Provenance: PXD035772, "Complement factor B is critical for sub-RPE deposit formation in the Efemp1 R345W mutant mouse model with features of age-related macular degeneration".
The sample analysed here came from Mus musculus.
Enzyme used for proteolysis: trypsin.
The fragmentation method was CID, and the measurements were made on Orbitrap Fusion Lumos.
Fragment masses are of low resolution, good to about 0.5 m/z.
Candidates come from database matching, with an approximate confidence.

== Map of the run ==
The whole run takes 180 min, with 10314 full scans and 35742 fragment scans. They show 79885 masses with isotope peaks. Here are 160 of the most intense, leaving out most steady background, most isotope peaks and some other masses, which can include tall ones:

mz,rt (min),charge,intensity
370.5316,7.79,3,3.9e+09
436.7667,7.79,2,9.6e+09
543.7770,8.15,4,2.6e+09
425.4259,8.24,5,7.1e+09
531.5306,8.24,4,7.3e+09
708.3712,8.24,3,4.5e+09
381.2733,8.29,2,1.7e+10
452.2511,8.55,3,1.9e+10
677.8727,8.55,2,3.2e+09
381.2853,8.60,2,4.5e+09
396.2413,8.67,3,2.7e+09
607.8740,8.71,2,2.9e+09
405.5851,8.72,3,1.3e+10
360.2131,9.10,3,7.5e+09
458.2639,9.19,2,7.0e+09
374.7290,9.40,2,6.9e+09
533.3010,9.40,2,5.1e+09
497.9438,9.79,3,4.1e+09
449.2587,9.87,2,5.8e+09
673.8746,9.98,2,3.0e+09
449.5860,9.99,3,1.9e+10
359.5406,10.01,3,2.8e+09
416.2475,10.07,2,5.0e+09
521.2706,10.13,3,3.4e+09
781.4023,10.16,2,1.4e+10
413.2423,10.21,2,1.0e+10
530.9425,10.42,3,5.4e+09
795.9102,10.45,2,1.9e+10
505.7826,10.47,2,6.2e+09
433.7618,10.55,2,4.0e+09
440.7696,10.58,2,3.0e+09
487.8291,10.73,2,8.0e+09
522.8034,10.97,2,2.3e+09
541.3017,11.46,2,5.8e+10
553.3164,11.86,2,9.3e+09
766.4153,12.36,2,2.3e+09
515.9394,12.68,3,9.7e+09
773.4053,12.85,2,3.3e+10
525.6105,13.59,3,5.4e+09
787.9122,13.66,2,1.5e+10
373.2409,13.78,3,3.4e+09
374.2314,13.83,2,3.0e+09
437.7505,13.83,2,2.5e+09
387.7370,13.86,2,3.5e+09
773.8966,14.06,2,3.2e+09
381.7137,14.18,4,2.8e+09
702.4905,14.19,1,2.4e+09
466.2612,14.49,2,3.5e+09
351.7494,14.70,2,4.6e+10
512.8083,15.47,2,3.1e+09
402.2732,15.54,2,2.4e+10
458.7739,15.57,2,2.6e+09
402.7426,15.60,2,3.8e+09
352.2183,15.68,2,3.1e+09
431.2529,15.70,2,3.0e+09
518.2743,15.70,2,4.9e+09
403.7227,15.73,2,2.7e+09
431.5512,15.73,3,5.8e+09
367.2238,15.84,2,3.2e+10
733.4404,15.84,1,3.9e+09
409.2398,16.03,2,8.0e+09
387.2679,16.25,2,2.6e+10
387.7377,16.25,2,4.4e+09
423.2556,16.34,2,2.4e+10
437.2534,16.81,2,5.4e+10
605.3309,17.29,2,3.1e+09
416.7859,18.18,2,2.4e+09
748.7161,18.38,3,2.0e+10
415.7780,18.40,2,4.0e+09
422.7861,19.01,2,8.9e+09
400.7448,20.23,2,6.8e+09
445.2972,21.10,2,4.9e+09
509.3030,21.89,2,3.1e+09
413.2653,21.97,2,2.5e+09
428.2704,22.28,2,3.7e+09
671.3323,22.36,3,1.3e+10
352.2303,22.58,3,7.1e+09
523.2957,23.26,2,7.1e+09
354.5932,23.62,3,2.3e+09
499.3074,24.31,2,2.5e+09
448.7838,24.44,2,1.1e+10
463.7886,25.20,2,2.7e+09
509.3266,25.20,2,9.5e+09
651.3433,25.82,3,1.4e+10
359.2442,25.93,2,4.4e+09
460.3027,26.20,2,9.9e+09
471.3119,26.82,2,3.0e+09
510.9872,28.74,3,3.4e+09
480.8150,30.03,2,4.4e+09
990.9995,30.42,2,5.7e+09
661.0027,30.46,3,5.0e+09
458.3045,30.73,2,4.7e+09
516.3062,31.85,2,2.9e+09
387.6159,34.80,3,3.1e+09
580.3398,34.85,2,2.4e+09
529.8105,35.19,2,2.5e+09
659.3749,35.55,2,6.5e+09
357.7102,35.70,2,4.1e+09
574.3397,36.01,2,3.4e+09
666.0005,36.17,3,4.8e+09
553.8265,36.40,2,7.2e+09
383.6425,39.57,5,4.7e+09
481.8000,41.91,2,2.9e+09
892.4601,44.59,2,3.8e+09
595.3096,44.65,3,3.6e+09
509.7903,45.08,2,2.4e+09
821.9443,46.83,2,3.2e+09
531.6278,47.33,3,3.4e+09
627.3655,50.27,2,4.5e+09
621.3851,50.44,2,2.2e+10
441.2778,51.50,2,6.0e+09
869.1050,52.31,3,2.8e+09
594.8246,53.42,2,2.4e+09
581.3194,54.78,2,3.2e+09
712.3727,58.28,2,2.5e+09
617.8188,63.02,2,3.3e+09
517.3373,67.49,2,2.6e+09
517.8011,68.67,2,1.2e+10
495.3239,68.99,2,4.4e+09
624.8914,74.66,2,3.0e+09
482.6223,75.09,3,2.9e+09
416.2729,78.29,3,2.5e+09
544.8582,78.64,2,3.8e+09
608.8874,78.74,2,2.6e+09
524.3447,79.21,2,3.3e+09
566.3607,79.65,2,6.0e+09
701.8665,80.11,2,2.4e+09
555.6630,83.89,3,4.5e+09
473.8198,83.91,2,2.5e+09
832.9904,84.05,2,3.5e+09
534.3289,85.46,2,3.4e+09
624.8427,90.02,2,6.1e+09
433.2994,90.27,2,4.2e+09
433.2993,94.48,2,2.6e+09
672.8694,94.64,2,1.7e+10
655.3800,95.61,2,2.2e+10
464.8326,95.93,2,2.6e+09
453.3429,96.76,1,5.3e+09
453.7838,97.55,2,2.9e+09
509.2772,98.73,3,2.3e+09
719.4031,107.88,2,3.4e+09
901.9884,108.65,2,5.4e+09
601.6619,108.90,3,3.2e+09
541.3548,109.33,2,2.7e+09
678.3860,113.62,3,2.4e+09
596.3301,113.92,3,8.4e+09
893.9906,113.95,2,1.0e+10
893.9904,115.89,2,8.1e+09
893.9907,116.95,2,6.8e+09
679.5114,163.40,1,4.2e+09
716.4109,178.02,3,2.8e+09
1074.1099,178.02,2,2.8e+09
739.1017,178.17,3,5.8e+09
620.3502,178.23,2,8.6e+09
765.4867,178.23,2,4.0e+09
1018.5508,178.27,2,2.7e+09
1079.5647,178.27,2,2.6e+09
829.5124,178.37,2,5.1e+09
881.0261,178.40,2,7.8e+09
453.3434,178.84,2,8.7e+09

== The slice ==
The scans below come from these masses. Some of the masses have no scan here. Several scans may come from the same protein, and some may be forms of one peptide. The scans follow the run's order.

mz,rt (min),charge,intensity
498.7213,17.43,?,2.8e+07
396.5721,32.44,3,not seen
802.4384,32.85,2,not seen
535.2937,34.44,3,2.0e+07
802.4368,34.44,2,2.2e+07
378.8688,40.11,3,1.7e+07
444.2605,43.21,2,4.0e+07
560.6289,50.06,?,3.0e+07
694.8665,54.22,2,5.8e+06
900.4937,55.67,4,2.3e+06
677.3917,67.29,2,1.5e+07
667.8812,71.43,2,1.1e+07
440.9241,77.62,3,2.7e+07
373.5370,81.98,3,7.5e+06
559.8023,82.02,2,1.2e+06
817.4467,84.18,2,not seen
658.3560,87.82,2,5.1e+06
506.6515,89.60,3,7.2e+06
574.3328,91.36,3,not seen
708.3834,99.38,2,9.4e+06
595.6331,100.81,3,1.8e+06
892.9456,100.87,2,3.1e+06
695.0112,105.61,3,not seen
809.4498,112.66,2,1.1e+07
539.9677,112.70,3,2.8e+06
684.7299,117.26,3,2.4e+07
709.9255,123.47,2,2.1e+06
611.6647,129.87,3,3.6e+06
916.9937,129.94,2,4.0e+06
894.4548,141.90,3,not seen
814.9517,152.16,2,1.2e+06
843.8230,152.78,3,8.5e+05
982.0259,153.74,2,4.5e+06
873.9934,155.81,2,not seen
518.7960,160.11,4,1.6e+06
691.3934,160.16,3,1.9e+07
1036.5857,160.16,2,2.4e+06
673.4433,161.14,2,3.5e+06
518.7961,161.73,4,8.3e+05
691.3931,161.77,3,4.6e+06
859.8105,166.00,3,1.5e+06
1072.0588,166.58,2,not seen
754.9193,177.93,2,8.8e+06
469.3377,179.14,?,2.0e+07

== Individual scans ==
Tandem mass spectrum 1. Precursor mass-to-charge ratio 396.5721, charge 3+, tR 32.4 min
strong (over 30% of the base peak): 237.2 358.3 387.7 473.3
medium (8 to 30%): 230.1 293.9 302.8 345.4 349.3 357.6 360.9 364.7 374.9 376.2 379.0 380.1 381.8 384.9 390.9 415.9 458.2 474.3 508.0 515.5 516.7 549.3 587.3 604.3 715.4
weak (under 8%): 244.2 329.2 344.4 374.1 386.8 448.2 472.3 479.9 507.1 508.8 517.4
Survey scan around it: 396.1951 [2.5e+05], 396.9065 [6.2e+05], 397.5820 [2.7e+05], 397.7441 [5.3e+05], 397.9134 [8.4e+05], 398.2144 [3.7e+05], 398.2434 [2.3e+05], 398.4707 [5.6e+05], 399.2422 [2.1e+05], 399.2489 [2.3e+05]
Annotation:
376.2 y1
473.3 y2
293.9 y3^2
237.2 y2^2 or b3^2
349.3 b5-18^2 or y4-18^2
715.4 b5 or y4
390.9 p-18^3
474.3 y2 isotope
Proposed peptide: (+229.16)-DGAELPK(+229.16)
Confidence in the match: good, 90%

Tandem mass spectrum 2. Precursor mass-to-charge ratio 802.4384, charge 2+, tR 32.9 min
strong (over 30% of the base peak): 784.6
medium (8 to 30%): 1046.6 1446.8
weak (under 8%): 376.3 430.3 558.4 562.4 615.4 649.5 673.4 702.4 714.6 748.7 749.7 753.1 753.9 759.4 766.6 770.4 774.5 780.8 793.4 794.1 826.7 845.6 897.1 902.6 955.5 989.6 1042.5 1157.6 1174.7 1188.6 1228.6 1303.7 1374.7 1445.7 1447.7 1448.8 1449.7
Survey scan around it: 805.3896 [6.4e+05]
Annotation:
376.3 y1
562.4 y3
649.5 y4
845.6 y6
902.6 y7
989.6 y8
1046.6 y9
1174.7 y10
1303.7 y11
430.3 b2
558.4 b3
615.4 b4
702.4 b5
759.4 b6
955.5 b8
1042.5 b9
1228.6 b11
1157.6 y10-17
Proposed peptide: (+229.16)-AEQGSGPVSGEK(+229.16)
Confidence in the match: firm, 99%

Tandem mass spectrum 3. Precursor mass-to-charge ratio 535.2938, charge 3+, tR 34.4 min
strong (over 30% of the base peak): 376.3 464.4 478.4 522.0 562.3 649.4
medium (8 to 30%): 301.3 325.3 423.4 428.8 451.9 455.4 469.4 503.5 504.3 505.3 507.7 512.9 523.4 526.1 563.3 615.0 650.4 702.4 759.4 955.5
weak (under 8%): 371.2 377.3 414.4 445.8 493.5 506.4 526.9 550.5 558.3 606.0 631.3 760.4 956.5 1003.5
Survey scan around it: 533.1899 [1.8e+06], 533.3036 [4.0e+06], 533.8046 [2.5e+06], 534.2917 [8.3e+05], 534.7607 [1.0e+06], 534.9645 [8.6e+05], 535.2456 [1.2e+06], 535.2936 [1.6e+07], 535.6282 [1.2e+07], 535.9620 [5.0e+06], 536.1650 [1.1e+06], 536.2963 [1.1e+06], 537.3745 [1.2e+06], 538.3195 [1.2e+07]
The same neutral mass as scan 2, at another charge, but 2 min later. The peaks in common include scan 2's b3, b5, b6, b8, y1, y3 and y4.
Annotation:
376.3 y1
505.3 y2
562.3 y3
649.4 y4
325.3 y4^2
423.4 y6^2
451.9 y7^2
301.3 b1
558.3 b3
702.4 b5
759.4 b6
428.8 b7^2
955.5 b8
478.4 b8^2
522.0 b9^2
550.5 b10^2
615.0 b11^2
631.3 y4-18
414.4 y6-18^2
371.2 b6-18^2
469.4 b8-18^2
512.9 b9-18^2
606.0 b11-18^2
377.3 y1 isotope
506.4 y2 isotope
563.3 y3 isotope
650.4 y4 isotope
760.4 b6 isotope
956.5 b8 isotope
Proposed peptide: (+229.16)-AEQGSGPVSGEK(+229.16)
Confidence in the match: firm, 99%

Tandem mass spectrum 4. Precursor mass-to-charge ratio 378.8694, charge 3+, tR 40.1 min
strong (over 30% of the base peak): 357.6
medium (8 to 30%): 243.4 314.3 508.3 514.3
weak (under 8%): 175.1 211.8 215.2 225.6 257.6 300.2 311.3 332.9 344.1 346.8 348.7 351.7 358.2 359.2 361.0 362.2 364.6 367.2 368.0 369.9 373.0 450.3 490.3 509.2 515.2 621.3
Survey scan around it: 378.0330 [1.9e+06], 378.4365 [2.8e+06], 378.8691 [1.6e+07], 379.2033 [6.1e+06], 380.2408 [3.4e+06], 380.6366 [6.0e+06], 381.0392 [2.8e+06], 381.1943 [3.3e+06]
Annotation:
175.1 y1
508.3 y4
621.3 y5
311.3 y5^2
514.3 b2
257.6 b2^2
314.3 b3^2
362.2 y3-17
373.0 p-18^3
509.2 y4 isotope
515.2 b2 isotope
Proposed peptide: (+229.16)-M(+15.99)HLEFGR
Confidence in the match: fair, 70%
Other contenders: (+229.16)-HFLMSDR [speculative, 15%]; (+229.16)-MH(+15.99)LEFGR [speculative, 5%]

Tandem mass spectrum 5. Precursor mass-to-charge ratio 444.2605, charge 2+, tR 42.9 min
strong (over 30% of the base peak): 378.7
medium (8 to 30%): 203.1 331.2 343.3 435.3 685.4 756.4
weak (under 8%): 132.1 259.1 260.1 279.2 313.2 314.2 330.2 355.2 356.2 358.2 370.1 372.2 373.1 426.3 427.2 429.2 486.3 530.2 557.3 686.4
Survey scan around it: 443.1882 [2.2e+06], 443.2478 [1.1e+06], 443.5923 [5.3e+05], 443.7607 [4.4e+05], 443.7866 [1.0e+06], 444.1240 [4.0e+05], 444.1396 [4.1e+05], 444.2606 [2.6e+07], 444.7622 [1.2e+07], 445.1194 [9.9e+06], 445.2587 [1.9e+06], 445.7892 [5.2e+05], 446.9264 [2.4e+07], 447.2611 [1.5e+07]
Annotation:
132.1 y1
203.1 y2
331.2 y3
358.2 b1
429.2 b2
486.3 b3
557.3 b4
685.4 b5
756.4 b6
330.2 a1
435.3 p-18^2
686.4 b5 isotope
Proposed peptide: (+229.16)-QAGAQAL
Confidence in the match: firm, 99%

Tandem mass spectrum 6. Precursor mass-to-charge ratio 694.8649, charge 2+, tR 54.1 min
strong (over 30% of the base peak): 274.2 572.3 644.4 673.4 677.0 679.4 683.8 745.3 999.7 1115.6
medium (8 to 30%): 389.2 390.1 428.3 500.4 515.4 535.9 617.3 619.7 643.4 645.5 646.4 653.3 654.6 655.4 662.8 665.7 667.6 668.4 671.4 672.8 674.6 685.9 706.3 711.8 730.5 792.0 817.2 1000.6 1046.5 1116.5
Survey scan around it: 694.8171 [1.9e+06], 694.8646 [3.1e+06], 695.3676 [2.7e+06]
Annotation:
274.2 y2
389.2 y3
745.3 y7
1046.5 y10
515.4 b3
644.4 b4
1115.6 b9
685.9 p-18^2
645.5 b4 isotope
1116.5 b9 isotope
Proposed peptide: (+229.16)-LTAEPSGDDVR
Confidence in the match: firm, 99%

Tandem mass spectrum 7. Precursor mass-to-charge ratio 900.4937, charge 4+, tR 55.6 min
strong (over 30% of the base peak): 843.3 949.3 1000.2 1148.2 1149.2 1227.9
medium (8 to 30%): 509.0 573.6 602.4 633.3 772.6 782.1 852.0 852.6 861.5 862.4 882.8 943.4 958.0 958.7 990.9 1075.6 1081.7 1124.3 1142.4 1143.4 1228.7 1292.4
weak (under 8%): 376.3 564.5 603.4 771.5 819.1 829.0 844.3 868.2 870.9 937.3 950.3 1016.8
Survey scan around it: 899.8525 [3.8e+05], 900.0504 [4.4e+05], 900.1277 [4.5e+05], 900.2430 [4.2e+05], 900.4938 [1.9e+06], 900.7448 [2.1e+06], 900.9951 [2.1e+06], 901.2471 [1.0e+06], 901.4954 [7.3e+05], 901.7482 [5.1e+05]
Annotation:
376.3 y1
602.4 y3
1016.8 y5
509.0 y5^2
573.6 y6^2
852.0 y11^2
958.0 y13^2
782.1 y15^3
943.4 y19^3
1081.7 y21^3
772.6 b3
843.3 b9^2
949.3 b11^2
1227.9 b16^2
1000.2 b19^3
633.3 b11^3 or y13-18^3
1292.4 b17^2 or y17-18^2
603.4 y3 isotope
Proposed peptide: (+229.16)-QGK(+229.16)PEEEAK(+229.16)PDEQGQDEGK(+229.16)PEK(+229.16)
Confidence in the match: firm, 99%

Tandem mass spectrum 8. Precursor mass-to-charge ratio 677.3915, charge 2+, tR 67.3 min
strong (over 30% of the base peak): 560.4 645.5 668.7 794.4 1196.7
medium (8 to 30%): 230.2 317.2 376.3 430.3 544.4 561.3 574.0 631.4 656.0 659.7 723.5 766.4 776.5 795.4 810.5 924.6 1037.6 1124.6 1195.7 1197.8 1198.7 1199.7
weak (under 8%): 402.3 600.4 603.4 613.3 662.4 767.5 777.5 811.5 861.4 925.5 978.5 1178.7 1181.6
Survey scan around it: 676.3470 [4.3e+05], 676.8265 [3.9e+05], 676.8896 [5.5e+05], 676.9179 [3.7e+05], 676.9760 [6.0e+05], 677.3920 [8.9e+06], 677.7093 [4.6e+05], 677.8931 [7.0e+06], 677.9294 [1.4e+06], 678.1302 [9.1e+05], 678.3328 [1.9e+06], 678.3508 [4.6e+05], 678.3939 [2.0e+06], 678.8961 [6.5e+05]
Annotation:
376.3 y1
560.4 y3
723.5 y4
810.5 y5
924.6 y6
1037.6 y7
317.2 b1
430.3 b2
544.4 b3
631.4 b4
794.4 b5
978.5 b7
613.3 b4-18
776.5 b5-18
402.3 a2
603.4 a4
766.4 a5
668.7 p-18^2
561.3 y3 isotope
795.4 b5 isotope
811.5 y5 isotope
925.5 y6 isotope
Proposed peptide: (+229.16)-SLNSYPSK(+229.16)
Confidence in the match: firm, 99%

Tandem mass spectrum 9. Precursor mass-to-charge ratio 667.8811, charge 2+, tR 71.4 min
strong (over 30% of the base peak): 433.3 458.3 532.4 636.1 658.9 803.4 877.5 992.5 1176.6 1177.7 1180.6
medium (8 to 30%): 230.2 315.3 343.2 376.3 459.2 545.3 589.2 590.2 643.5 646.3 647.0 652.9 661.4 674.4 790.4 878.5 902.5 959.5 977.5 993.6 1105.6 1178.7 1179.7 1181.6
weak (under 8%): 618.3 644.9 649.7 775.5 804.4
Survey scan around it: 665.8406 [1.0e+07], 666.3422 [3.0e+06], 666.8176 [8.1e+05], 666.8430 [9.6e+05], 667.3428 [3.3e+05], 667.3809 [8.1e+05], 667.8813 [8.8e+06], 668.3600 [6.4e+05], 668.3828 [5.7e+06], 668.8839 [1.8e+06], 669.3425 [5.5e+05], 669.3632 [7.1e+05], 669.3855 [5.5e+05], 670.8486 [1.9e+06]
Annotation:
376.3 y1
433.3 y2
532.4 y3
661.4 y4
790.4 y5
877.5 y6
992.5 y7
343.2 b1
458.3 b2
545.3 b3
674.4 b4
803.4 b5
902.5 b6
959.5 b7
315.3 a1
775.5 a5
658.9 p-18^2
459.2 b2 isotope
804.4 b5 isotope
878.5 y6 isotope
993.6 y7 isotope
Proposed peptide: (+229.16)-IDSEEVGK(+229.16)
Confidence in the match: firm, 99%

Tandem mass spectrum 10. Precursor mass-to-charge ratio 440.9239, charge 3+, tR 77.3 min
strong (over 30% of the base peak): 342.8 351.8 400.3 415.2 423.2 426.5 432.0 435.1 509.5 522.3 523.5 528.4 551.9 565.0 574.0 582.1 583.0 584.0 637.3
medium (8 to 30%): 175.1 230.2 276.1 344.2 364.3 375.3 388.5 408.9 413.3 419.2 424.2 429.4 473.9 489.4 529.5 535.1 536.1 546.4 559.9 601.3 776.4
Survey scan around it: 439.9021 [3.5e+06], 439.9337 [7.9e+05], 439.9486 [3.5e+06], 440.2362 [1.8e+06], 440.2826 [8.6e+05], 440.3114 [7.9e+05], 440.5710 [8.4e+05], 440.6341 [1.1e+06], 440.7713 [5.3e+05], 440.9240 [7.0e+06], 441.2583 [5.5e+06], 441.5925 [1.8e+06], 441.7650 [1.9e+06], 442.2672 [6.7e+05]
Annotation:
175.1 y1
276.1 y2
375.3 y3
522.3 y4
637.3 y5
489.4 y8^2
344.2 b1
415.2 b2
528.4 b3
342.8 b4^2
400.3 b5^2
473.9 b6^2
523.5 b7^2
574.0 b8^2
435.1 p-18^3
Proposed peptide: (+229.16)-NAIRDFVTR
Confidence in the match: firm, 99%

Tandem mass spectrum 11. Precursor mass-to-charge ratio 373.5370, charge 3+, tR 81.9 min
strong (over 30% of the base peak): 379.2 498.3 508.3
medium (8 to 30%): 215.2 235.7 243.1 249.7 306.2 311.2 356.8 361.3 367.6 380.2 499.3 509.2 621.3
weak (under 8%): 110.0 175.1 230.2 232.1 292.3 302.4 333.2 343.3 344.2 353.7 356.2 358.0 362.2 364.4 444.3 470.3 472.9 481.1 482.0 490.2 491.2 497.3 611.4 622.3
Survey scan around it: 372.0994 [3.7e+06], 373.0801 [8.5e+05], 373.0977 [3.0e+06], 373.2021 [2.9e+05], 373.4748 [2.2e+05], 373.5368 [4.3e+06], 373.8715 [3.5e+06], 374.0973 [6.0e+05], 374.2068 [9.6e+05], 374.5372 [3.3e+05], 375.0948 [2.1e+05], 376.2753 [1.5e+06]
Annotation:
175.1 y1
232.1 y2
379.2 y3
508.3 y4
621.3 y5
311.2 y5^2
361.3 b1
498.3 b2
249.7 b2^2
611.4 b3
306.2 b3^2
444.3 b5^2
472.9 b6^2
215.2 y2-17
490.2 y4-18
333.2 a1
470.3 a2
367.6 p-18^3
110.0 immonium H
380.2 y3 isotope
499.3 b2 isotope
509.2 y4 isotope
622.3 y5 isotope
Proposed peptide: (+229.16)-MHLEFGR
Confidence in the match: firm, 99%

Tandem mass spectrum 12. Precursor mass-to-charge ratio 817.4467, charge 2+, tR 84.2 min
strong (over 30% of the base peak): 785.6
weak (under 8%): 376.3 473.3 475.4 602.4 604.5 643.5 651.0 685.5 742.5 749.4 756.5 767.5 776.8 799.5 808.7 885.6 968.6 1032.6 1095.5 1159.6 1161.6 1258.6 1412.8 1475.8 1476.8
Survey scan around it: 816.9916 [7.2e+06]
Annotation:
376.3 y1
475.4 y2
604.5 y3
473.3 b2
602.4 b3
749.4 b4
1159.6 b8
1258.6 b9
808.7 p-18^2
Proposed peptide: (+229.16)-NEEM(+15.99)APIEVK(+229.16)
Confidence in the match: good, 90%

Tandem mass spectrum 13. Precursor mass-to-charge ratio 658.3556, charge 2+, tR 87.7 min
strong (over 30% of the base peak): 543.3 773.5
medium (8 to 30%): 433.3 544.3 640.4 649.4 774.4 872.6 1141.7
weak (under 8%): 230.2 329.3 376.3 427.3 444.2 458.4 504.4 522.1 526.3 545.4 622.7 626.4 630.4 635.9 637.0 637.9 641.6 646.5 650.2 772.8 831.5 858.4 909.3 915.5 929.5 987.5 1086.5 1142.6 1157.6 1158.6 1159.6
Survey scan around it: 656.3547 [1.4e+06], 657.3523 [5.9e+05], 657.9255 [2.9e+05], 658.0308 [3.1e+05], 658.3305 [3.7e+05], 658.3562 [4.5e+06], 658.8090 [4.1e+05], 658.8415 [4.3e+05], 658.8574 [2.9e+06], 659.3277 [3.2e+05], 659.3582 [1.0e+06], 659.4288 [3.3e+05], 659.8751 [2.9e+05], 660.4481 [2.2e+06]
Annotation:
444.2 y4
543.3 y5
858.4 y8
987.5 y9
329.3 b1
458.4 b2
545.4 b3
773.5 b5
872.6 b6
929.5 b7
1141.7 b9
427.3 y4-17
526.3 y5-17
640.4 b4-18
630.4 a4
649.4 p-18^2
544.3 y5 isotope
641.6 b4-18 isotope
774.4 b5 isotope
1142.6 b9 isotope
Proposed peptide: (+229.16)-VESLDVGPDR
Confidence in the match: firm, 99%

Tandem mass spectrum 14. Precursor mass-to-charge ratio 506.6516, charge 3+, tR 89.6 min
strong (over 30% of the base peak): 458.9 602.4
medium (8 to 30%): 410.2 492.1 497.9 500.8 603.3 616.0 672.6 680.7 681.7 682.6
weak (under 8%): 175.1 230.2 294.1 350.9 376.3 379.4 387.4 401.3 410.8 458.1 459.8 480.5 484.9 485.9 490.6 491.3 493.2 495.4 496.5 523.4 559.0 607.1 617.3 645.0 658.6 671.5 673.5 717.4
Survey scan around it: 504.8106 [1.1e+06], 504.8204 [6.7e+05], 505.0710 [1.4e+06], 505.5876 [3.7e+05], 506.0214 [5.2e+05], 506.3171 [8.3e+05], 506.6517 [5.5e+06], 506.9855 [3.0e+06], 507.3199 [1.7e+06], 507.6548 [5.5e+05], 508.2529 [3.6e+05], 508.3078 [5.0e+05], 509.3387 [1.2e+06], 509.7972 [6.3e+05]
Annotation:
175.1 y1
401.3 y3
350.9 y6^2
379.4 y7^2
410.2 b5^2
616.0 b9^2
672.6 b10^2
Proposed peptide: (+229.16)-RDLFGLSVLIR
Confidence in the match: tentative, 60%

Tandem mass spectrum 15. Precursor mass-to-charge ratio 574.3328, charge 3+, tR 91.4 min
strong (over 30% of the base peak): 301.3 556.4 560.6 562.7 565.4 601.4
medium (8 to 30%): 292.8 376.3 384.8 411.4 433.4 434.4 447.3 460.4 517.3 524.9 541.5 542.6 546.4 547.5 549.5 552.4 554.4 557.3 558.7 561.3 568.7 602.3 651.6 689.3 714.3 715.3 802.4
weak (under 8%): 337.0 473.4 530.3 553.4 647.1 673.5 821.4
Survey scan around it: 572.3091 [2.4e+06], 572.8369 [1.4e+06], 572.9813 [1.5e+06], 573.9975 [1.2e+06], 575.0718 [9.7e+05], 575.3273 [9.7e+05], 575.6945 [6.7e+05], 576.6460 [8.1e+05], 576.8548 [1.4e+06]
Annotation:
376.3 y1
802.4 y5
460.4 b6^2
524.9 y7^2 or b7^2
560.6 y8^2 or b8^2
Proposed peptide: (+229.16)-QEDAVFEAILK(+229.16)
Confidence in the match: tentative, 50%

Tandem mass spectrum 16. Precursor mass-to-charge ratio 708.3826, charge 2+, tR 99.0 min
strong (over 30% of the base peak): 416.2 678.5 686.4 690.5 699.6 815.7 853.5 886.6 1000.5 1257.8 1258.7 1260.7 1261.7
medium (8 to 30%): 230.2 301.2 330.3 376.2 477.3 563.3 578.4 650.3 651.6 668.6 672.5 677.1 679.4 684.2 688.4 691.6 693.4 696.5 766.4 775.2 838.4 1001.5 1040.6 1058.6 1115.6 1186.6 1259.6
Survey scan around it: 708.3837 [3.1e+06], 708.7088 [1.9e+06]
Annotation:
376.2 y1
477.3 y2
578.4 y3
766.4 y5
853.5 y6
1000.5 y7
1115.6 y8
301.2 b1
416.2 b2
563.3 b3
650.3 b4
838.4 b6
1040.6 b8
699.6 p-18^2
1001.5 y7 isotope
Proposed peptide: (+229.16)-ADFSGMTTK(+229.16)
Confidence in the match: firm, 99%

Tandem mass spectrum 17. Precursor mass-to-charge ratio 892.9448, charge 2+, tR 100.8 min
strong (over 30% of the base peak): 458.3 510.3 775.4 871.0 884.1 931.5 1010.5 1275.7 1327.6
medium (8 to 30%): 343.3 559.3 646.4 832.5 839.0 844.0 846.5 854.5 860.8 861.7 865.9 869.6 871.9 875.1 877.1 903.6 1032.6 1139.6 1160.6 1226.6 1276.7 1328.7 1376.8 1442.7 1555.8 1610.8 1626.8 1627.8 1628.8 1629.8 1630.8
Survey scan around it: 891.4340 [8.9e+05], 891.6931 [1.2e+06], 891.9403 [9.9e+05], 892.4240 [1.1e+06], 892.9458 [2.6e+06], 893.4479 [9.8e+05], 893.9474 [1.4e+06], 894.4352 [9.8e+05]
Annotation:
510.3 y4
854.5 y7
1010.5 y9
1139.6 y10
1226.6 y11
1327.6 y12
1442.7 y13
343.3 b1
458.3 b2
559.3 b3
646.4 b4
775.4 b5
832.5 b6
931.5 b7
1032.6 b8
1160.6 b9
1275.7 b10
1376.8 b11
1610.8 b13
903.6 a7
884.1 p-18^2
1276.7 b10 isotope
1328.7 y12 isotope
Proposed peptide: (+229.16)-LDTSEGVTQDTFSR
Confidence in the match: firm, 99%

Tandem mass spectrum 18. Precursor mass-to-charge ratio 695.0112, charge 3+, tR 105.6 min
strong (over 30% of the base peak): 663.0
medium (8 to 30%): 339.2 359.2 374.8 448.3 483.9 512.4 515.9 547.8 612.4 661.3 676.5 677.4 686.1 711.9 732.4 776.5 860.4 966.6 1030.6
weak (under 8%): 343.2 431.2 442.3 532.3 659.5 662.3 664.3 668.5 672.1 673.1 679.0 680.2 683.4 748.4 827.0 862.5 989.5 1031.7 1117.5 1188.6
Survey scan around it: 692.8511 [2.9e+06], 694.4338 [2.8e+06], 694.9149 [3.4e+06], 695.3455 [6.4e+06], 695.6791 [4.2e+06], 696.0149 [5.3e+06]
Annotation:
532.3 y5
661.3 y6
732.4 y7
860.4 y8
989.5 y9
1117.5 y11
1188.6 y12
668.5 y13^2
339.2 b3^2
748.4 b4
374.8 b4^2
448.3 b5^2
966.6 b6
483.9 b6^2
547.8 b8^2
612.4 b9^2
676.5 b10^2
711.9 b11^2
776.5 b12^2
827.0 b13^2
862.5 b14^2
343.2 y3-17
512.4 a2 or b7^2
662.3 y6 isotope
Proposed peptide: (+229.16)-FYHAFAGAEQAETAANR
Confidence in the match: firm, 99%

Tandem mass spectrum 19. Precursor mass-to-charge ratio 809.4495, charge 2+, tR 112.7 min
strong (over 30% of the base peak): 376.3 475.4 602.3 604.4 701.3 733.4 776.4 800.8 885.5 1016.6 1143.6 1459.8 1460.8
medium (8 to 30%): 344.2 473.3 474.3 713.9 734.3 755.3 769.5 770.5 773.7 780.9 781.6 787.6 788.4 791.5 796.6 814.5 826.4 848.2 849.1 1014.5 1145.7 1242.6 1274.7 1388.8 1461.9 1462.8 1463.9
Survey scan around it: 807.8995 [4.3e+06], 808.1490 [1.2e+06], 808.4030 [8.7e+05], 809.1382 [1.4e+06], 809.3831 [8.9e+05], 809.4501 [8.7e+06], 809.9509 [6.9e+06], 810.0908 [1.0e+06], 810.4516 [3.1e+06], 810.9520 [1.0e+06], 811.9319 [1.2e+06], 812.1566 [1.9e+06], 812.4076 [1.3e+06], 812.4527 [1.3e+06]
Relative to scan 12, the neutral mass is about 15.99 Da lighter. Shared peaks include scan 12's b2, b3, y1, y2 and y3. Shifted by that mass: that scan's b4 to 733.4, b8 to 1143.6, b9 to 1242.6.
Annotation:
376.3 y1
475.4 y2
604.4 y3
814.5 y5
885.5 y6
1016.6 y7
1145.7 y8
1274.7 y9
344.2 b1
473.3 b2
602.3 b3
733.4 b4
1014.5 b7
1143.6 b8
1242.6 b9
796.6 y5-18
800.8 p-18^2
734.3 b4 isotope
Proposed peptide: (+229.16)-NEEMAPIEVK(+229.16)
Confidence in the match: firm, 99%

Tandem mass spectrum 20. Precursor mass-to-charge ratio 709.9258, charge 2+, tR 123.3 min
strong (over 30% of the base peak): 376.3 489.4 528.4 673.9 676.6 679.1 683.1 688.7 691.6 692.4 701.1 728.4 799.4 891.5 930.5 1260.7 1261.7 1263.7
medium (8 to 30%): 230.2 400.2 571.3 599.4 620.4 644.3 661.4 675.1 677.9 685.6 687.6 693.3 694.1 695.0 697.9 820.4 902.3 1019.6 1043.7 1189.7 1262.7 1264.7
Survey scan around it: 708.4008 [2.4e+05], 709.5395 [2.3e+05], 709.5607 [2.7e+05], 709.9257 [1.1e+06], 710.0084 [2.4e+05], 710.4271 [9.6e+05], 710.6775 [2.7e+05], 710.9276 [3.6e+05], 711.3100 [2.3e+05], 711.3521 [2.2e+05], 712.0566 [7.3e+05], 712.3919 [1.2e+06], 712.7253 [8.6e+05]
Annotation:
376.3 y1
489.4 y2
620.4 y3
691.6 y4
820.4 y5
891.5 y6
1019.6 y7
400.2 b2
528.4 b3
599.4 b4
728.4 b5
799.4 b6
930.5 b7
1043.7 b8
701.1 p-18^2
692.4 y4 isotope
Proposed peptide: (+229.16)-GLQAEAMLK(+229.16)
Confidence in the match: firm, 99%

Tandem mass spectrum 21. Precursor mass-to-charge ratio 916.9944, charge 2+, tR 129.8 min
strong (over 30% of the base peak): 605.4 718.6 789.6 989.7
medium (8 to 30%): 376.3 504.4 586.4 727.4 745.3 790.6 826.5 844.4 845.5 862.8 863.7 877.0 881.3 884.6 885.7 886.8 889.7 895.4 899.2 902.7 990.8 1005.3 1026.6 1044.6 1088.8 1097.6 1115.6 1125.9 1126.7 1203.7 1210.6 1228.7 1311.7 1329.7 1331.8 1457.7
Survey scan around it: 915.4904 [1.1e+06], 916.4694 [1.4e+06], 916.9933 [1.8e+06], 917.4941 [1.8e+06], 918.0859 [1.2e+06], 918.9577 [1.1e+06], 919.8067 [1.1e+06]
Annotation:
376.3 y1
504.4 y2
605.4 y3
718.6 y4
789.6 y5
902.7 y6
989.7 y7
1088.8 y8
1203.7 y9
1331.8 y10
745.3 b7
844.4 b8
1044.6 b10
1115.6 b11
1228.7 b12
1329.7 b13
1457.7 b14
884.6 y6-18
727.4 b7-18
826.5 b8-18
1026.6 b10-18
1097.6 b11-18
1210.6 b12-18
1311.7 b13-18
790.6 y5 isotope
845.5 b8 isotope
885.7 y6-18 isotope
990.8 y7 isotope
Proposed peptide: SVEDAQDVSLALTQK(+229.16)
Confidence in the match: firm, 99%

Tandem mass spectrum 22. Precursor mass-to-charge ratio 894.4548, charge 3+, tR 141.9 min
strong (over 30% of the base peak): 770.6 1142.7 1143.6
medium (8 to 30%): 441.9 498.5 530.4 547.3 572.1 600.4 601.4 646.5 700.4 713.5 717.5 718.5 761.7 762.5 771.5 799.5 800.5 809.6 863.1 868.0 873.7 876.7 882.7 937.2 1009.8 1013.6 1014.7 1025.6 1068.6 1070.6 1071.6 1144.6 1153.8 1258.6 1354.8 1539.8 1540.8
Annotation:
547.3 y3
646.5 y4
809.6 y5
1025.6 y7
1539.8 y12
770.6 y12^2
530.4 b4
601.4 b5
700.4 b6
799.5 b7
1013.6 b9
1142.7 b10
572.1 b10^2
937.2 b17^2
1153.8 b21^2
800.5 b7 isotope
1014.7 b9 isotope
1143.6 b10 isotope
1540.8 y12 isotope
Proposed peptide: (+229.16)-GGGEAVVTLEPC(+57.02)EGADTYVNGK(+229.16)
Confidence in the match: firm, 99%

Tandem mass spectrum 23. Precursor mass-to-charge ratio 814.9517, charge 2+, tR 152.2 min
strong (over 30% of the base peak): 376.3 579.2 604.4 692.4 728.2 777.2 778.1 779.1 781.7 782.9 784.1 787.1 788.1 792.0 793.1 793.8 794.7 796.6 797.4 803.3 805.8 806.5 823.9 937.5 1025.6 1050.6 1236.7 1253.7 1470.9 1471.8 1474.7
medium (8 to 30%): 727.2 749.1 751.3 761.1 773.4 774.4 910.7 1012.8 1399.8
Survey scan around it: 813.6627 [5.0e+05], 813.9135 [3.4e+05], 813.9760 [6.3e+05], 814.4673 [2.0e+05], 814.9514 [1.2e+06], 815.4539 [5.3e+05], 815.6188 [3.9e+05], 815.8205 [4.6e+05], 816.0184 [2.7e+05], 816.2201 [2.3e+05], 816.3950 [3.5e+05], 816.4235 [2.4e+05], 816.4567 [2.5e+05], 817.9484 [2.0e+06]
Annotation:
376.3 y1
604.4 y3
806.5 y5
937.5 y6
1050.6 y7
1236.7 y9
579.2 b3
692.4 b4
910.7 b6
1025.6 b7
1253.7 b9
805.8 p-18^2
Proposed peptide: (+229.16)-YSVLMSDVEK(+229.16)
Confidence in the match: firm, 99%

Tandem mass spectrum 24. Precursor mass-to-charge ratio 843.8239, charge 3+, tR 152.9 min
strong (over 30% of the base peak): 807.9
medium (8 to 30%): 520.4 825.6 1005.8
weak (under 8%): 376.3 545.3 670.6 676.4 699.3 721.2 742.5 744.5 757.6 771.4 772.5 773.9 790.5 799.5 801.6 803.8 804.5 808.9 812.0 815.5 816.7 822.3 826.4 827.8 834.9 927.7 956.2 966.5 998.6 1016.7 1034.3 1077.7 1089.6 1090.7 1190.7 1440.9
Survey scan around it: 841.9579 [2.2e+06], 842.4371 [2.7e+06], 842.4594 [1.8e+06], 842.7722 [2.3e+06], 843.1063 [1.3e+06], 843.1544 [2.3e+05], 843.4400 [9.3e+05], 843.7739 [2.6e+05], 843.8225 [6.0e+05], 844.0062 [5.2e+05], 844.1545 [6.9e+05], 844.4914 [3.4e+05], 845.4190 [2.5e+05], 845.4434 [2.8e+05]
Annotation:
376.3 y1
520.4 y3
676.4 y5
804.5 y7
1089.6 y10
545.3 y10^2
1190.7 y11
757.6 y14^2
1016.7 b7
670.6 b10^2
1440.9 b11
721.2 b11^2
956.2 b17^2
1005.8 b18^2
1034.3 b19^2
1077.7 b20^2
998.6 b7-18
1090.7 y10 isotope
Proposed peptide: EELSSLK(+229.16)PILTPSTGAGVGSK(+229.16)
Confidence in the match: good, 90%

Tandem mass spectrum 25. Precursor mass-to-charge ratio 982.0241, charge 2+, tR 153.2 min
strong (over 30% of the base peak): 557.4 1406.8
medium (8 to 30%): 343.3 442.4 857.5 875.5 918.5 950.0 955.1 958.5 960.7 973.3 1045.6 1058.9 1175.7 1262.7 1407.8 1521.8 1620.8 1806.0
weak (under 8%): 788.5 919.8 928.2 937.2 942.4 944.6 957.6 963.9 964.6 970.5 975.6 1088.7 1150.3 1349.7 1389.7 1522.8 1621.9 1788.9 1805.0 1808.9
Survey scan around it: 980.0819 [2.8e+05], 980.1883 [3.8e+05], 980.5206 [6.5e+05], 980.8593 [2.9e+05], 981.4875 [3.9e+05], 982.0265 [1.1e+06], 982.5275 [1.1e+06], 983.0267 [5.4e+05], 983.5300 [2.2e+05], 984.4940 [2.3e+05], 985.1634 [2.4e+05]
Annotation:
918.5 y8
975.6 y9
1088.7 y10
1175.7 y11
1262.7 y12
1349.7 y13
1406.8 y14
1521.8 y15
1620.8 y16
343.3 b1
442.4 b2
557.4 b3
788.5 b6
875.5 b7
1045.6 b9
1788.9 b16
957.6 y9-18
958.5 y9-17
1389.7 y14-17
857.5 b7-18
970.5 b8-18
960.7 a8
973.3 p-18^2
1407.8 y14 isotope
1522.8 y15 isotope
1621.9 y16 isotope
Proposed peptide: (+229.16)-LVDGSSSLGPSNFNAIR
Confidence in the match: firm, 99%

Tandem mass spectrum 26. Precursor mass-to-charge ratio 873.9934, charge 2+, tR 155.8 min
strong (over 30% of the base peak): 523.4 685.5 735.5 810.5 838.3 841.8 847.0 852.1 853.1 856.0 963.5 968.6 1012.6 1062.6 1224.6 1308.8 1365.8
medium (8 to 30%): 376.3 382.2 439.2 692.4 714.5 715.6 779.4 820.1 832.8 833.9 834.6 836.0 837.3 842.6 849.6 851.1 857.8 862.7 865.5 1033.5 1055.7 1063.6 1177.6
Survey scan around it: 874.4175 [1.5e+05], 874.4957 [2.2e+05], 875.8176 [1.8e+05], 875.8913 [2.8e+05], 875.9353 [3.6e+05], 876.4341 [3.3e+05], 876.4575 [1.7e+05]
Annotation:
376.3 y1
523.4 y2
735.5 y4
849.6 y5
963.5 y6
1062.6 y7
1177.6 y8
685.5 b4
1012.6 b7
1224.6 b9
1063.6 y7 isotope
Proposed peptide: (+229.16)-INLDVNNPDFK(+229.16)
Confidence in the match: firm, 99%

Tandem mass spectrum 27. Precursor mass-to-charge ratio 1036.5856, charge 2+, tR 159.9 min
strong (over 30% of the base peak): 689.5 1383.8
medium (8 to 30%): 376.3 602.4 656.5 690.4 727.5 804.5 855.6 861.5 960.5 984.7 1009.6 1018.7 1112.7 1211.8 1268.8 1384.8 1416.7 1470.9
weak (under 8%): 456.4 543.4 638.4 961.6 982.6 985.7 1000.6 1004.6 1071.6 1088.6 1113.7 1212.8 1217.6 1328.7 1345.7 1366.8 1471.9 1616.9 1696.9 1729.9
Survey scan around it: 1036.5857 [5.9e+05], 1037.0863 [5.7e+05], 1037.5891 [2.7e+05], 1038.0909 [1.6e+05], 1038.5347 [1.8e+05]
Annotation:
376.3 y1
602.4 y3
689.5 y4
804.5 y5
861.5 y6
960.5 y7
1088.6 y8
1217.6 y9
1345.7 y10
1416.7 y11
1616.9 y13
1729.9 y14
456.4 b2
543.4 b3
656.5 b4
727.5 b5
855.6 b6
984.7 b7
1112.7 b8
1211.8 b9
1268.8 b10
1383.8 b11
1470.9 b12
1696.9 b14
1071.6 y8-17
1328.7 y10-17
638.4 b4-18
1366.8 b11-17
690.4 y4 isotope
961.6 y7 isotope
985.7 b7 isotope
1113.7 b8 isotope
1212.8 b9 isotope
1384.8 b11 isotope
1471.9 b12 isotope
Proposed peptide: (+229.16)-ILSLAQEQVGN(+0.98)SPEK(+229.16)
Confidence in the match: firm, 99%

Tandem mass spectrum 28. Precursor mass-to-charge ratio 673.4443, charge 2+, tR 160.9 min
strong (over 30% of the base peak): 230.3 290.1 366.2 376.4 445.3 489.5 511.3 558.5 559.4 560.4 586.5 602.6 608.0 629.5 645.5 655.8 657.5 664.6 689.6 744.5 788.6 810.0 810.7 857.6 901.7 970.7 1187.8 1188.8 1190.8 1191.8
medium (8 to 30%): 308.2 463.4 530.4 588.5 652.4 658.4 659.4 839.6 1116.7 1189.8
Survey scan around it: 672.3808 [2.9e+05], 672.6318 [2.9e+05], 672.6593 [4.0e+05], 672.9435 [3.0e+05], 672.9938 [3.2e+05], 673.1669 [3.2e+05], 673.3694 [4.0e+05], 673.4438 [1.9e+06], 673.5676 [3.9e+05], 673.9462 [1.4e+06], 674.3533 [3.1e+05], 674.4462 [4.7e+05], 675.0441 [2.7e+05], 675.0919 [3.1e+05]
Annotation:
376.4 y1
489.5 y2
602.6 y3
689.6 y4
788.6 y5
901.7 y6
445.3 b2
558.5 b3
657.5 b4
744.5 b5
857.6 b6
970.7 b7
839.6 b6-18
530.4 a3
664.6 p-18^2
658.4 b4 isotope
Proposed peptide: (+229.16)-SQIVSLLK(+229.16)
Confidence in the match: firm, 99%

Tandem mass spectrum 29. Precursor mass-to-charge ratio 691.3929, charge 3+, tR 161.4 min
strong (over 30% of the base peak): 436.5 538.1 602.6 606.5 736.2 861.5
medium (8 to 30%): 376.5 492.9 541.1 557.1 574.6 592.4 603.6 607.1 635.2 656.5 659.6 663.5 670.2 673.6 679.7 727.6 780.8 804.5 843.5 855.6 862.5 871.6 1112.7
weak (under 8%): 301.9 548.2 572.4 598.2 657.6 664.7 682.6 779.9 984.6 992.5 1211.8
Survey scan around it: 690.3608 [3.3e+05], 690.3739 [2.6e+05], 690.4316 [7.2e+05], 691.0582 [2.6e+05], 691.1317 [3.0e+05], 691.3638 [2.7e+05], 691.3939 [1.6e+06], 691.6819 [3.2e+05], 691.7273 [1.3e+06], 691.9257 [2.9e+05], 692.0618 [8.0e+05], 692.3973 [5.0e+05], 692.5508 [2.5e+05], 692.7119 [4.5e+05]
The same neutral mass as scan 27, in a different charge state, but 2 min later. Recurring here: scan 27's b6, b7, b8, b9, y1, y3, y5 and y6.
Annotation:
376.5 y1
602.6 y3
301.9 y3^2
804.5 y5
861.5 y6
673.6 y10^2
656.5 b4
727.6 b5
855.6 b6
984.6 b7
492.9 b7^2
1112.7 b8
557.1 b8^2
1211.8 b9
606.5 b9^2
635.2 b10^2
736.2 b12^2
843.5 y6-18
603.6 y3 isotope
862.5 y6 isotope
Proposed peptide: (+229.16)-ILSLAQEQVGN(+0.98)SPEK(+229.16)
Confidence in the match: good, 95%

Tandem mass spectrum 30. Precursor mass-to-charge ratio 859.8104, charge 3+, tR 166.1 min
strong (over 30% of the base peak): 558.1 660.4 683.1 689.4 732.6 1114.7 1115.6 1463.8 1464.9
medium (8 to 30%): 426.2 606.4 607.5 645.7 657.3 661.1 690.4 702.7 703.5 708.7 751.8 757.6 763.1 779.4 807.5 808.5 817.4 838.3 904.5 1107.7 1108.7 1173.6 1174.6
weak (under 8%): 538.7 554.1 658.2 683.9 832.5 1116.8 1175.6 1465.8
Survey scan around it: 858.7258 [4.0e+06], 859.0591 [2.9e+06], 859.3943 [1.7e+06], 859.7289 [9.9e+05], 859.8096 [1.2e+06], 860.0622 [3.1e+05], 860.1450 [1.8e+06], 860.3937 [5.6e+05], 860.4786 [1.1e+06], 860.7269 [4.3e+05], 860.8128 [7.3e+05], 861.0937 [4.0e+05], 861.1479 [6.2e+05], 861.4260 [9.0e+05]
Annotation:
689.4 y4
817.4 y5
904.5 y6
1114.7 y8
558.1 y8^2
807.5 b5
1107.7 b9
683.1 b11^2
1463.8 b12
732.6 b12^2
426.2 b2-18
779.4 a5
1108.7 b9 isotope
1115.6 y8 isotope
Proposed peptide: (+229.16)-LTTYVSGGVQEVPLSQPESK(+229.16)
Confidence in the match: good, 90%

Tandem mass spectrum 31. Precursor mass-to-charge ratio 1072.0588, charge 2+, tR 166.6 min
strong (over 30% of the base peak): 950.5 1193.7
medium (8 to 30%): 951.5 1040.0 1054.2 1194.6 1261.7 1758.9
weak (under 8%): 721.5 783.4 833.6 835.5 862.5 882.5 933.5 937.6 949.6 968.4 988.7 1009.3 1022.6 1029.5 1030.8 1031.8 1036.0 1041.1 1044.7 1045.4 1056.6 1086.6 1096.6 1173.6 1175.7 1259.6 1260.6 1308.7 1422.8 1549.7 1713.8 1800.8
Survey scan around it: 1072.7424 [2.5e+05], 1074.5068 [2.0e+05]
Annotation:
862.5 y8
1096.6 y10
1193.7 y11
1308.7 y12
1422.8 y13
1713.8 y15
1800.8 y16
721.5 b4
835.5 b5
950.5 b6
1758.9 b14
1175.7 y11-18
933.5 b6-17
1029.5 b7-18
951.5 b6 isotope
1194.6 y11 isotope
Proposed peptide: (+229.16)-LSYQNDPSFGSYAVPIR
Confidence in the match: firm, 98%

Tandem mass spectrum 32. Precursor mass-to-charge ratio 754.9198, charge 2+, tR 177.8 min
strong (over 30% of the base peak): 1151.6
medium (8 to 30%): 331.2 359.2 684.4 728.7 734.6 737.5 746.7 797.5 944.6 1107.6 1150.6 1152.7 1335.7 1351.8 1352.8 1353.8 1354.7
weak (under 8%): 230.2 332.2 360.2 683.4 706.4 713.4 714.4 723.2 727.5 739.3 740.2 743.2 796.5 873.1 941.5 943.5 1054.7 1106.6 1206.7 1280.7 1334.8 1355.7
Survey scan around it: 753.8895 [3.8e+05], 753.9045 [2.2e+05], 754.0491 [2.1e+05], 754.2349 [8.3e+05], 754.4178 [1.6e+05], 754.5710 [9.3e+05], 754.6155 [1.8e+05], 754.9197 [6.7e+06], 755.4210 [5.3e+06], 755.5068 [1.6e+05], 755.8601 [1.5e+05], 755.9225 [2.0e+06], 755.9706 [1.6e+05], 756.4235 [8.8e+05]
Annotation:
713.4 y5
1150.6 y9
359.2 b1
683.4 b4
796.5 b5
943.5 b6
1106.6 b7
1334.8 b9
331.2 a1
360.2 b1 isotope
Proposed peptide: (+229.16)-EPLNLFYVER
Confidence in the match: firm, 99%

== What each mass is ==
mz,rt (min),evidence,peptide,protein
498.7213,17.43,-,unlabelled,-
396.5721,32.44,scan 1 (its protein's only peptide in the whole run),(+229.16)-DGAELPK(+229.16),Nkiras2 (rests on one peptide)
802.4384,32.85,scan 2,(+229.16)-AEQGSGPVSGEK(+229.16),Col6a3
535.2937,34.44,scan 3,(+229.16)-AEQGSGPVSGEK(+229.16),Col6a3
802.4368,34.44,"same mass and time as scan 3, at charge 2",(+229.16)-AEQGSGPVSGEK(+229.16),Col6a3
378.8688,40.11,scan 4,(+229.16)-M(+15.99)HLEFGR (uncertain),"Col6a3, if the peptide is right"
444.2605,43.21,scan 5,(+229.16)-QAGAQAL,Col6a3
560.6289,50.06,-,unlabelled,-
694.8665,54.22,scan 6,(+229.16)-LTAEPSGDDVR,Col6a3
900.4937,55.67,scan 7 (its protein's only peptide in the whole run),(+229.16)-QGK(+229.16)PEEEAK(+229.16)PDEQGQDEGK(+229.16)PEK(+229.16),Tceal3 (rests on one peptide)
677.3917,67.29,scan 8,(+229.16)-SLNSYPSK(+229.16),Col6a3
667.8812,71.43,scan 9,(+229.16)-IDSEEVGK(+229.16),Col6a3
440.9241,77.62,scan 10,(+229.16)-NAIRDFVTR,Col6a3
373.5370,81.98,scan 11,(+229.16)-MHLEFGR,Col6a3
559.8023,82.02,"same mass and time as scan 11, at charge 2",(+229.16)-MHLEFGR,Col6a3
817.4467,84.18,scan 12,(+229.16)-NEEM(+15.99)APIEVK(+229.16),Acaa2
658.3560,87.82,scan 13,(+229.16)-VESLDVGPDR,Col6a3
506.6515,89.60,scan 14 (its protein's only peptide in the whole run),(+229.16)-RDLFGLSVLIR (uncertain),"Slc27a1, if the peptide is right (rests on one peptide)"
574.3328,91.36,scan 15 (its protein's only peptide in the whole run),(+229.16)-QEDAVFEAILK(+229.16) (only a guess),"Klhl10, if the peptide is right (rests on one peptide)"
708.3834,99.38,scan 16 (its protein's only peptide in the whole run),(+229.16)-ADFSGMTTK(+229.16),Serpinb8 (rests on one peptide)
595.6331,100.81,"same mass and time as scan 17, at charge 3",(+229.16)-LDTSEGVTQDTFSR,Col6a3
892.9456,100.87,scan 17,(+229.16)-LDTSEGVTQDTFSR,Col6a3
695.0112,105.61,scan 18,(+229.16)-FYHAFAGAEQAETAANR,Actn2 (or a close relative)
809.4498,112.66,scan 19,(+229.16)-NEEMAPIEVK(+229.16),Acaa2
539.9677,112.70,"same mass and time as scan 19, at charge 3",(+229.16)-NEEMAPIEVK(+229.16),Acaa2
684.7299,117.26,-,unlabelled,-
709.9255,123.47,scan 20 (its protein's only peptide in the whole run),(+229.16)-GLQAEAMLK(+229.16),Gbp2 (rests on one peptide)
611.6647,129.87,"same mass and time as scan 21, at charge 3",SVEDAQDVSLALTQK(+229.16),Col6a3
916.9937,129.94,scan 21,SVEDAQDVSLALTQK(+229.16),Col6a3
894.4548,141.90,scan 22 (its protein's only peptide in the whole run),(+229.16)-GGGEAVVTLEPC(+57.02)EGADTYVNGK(+229.16),Kif1a (rests on one peptide)
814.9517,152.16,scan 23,(+229.16)-YSVLMSDVEK(+229.16),Me1
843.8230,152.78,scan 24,EELSSLK(+229.16)PILTPSTGAGVGSK(+229.16),Col6a3
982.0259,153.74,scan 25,(+229.16)-LVDGSSSLGPSNFNAIR,Col6a3
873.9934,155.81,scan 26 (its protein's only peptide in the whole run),(+229.16)-INLDVNNPDFK(+229.16),RTRAF (rests on one peptide)
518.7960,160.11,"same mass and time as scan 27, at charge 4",(+229.16)-ILSLAQEQVGN(+0.98)SPEK(+229.16),C4b (or a close relative)
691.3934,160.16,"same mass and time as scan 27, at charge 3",(+229.16)-ILSLAQEQVGN(+0.98)SPEK(+229.16),C4b (or a close relative)
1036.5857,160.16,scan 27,(+229.16)-ILSLAQEQVGN(+0.98)SPEK(+229.16),C4b (or a close relative)
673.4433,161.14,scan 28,(+229.16)-SQIVSLLK(+229.16),Col6a3
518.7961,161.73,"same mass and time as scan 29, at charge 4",(+229.16)-ILSLAQEQVGN(+0.98)SPEK(+229.16),C4b (or a close relative)
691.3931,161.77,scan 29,(+229.16)-ILSLAQEQVGN(+0.98)SPEK(+229.16),C4b (or a close relative)
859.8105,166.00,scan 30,(+229.16)-LTTYVSGGVQEVPLSQPESK(+229.16),Col6a3
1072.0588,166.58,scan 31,(+229.16)-LSYQNDPSFGSYAVPIR,Dsc2
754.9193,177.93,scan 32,(+229.16)-EPLNLFYVER,Dsc2
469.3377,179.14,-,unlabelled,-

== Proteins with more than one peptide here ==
- Scans 2, 3, 5, 6, 8, 9, 10, 11, 13, 17, 21, 24, 25, 28 and 30: 14 peptides of Collagen alpha-3(VI) chain (Col6a3, E9PWQ3). These scans cover residues 294-301, 448-469, 815-834, 1006-1025, 1052-1061, 1136-1146, 1208-1228, 1752-1766, 1778-1785, 1968-1974, 1989-1995 and 2404-2417 of its 3284 residues. Scan 4 may belong here too.
- Scans 31 and 32: 2 peptides of Desmocollin-2 (Dsc2, P55292). These scans cover residues 181-190 and 635-651 of its 902 residues.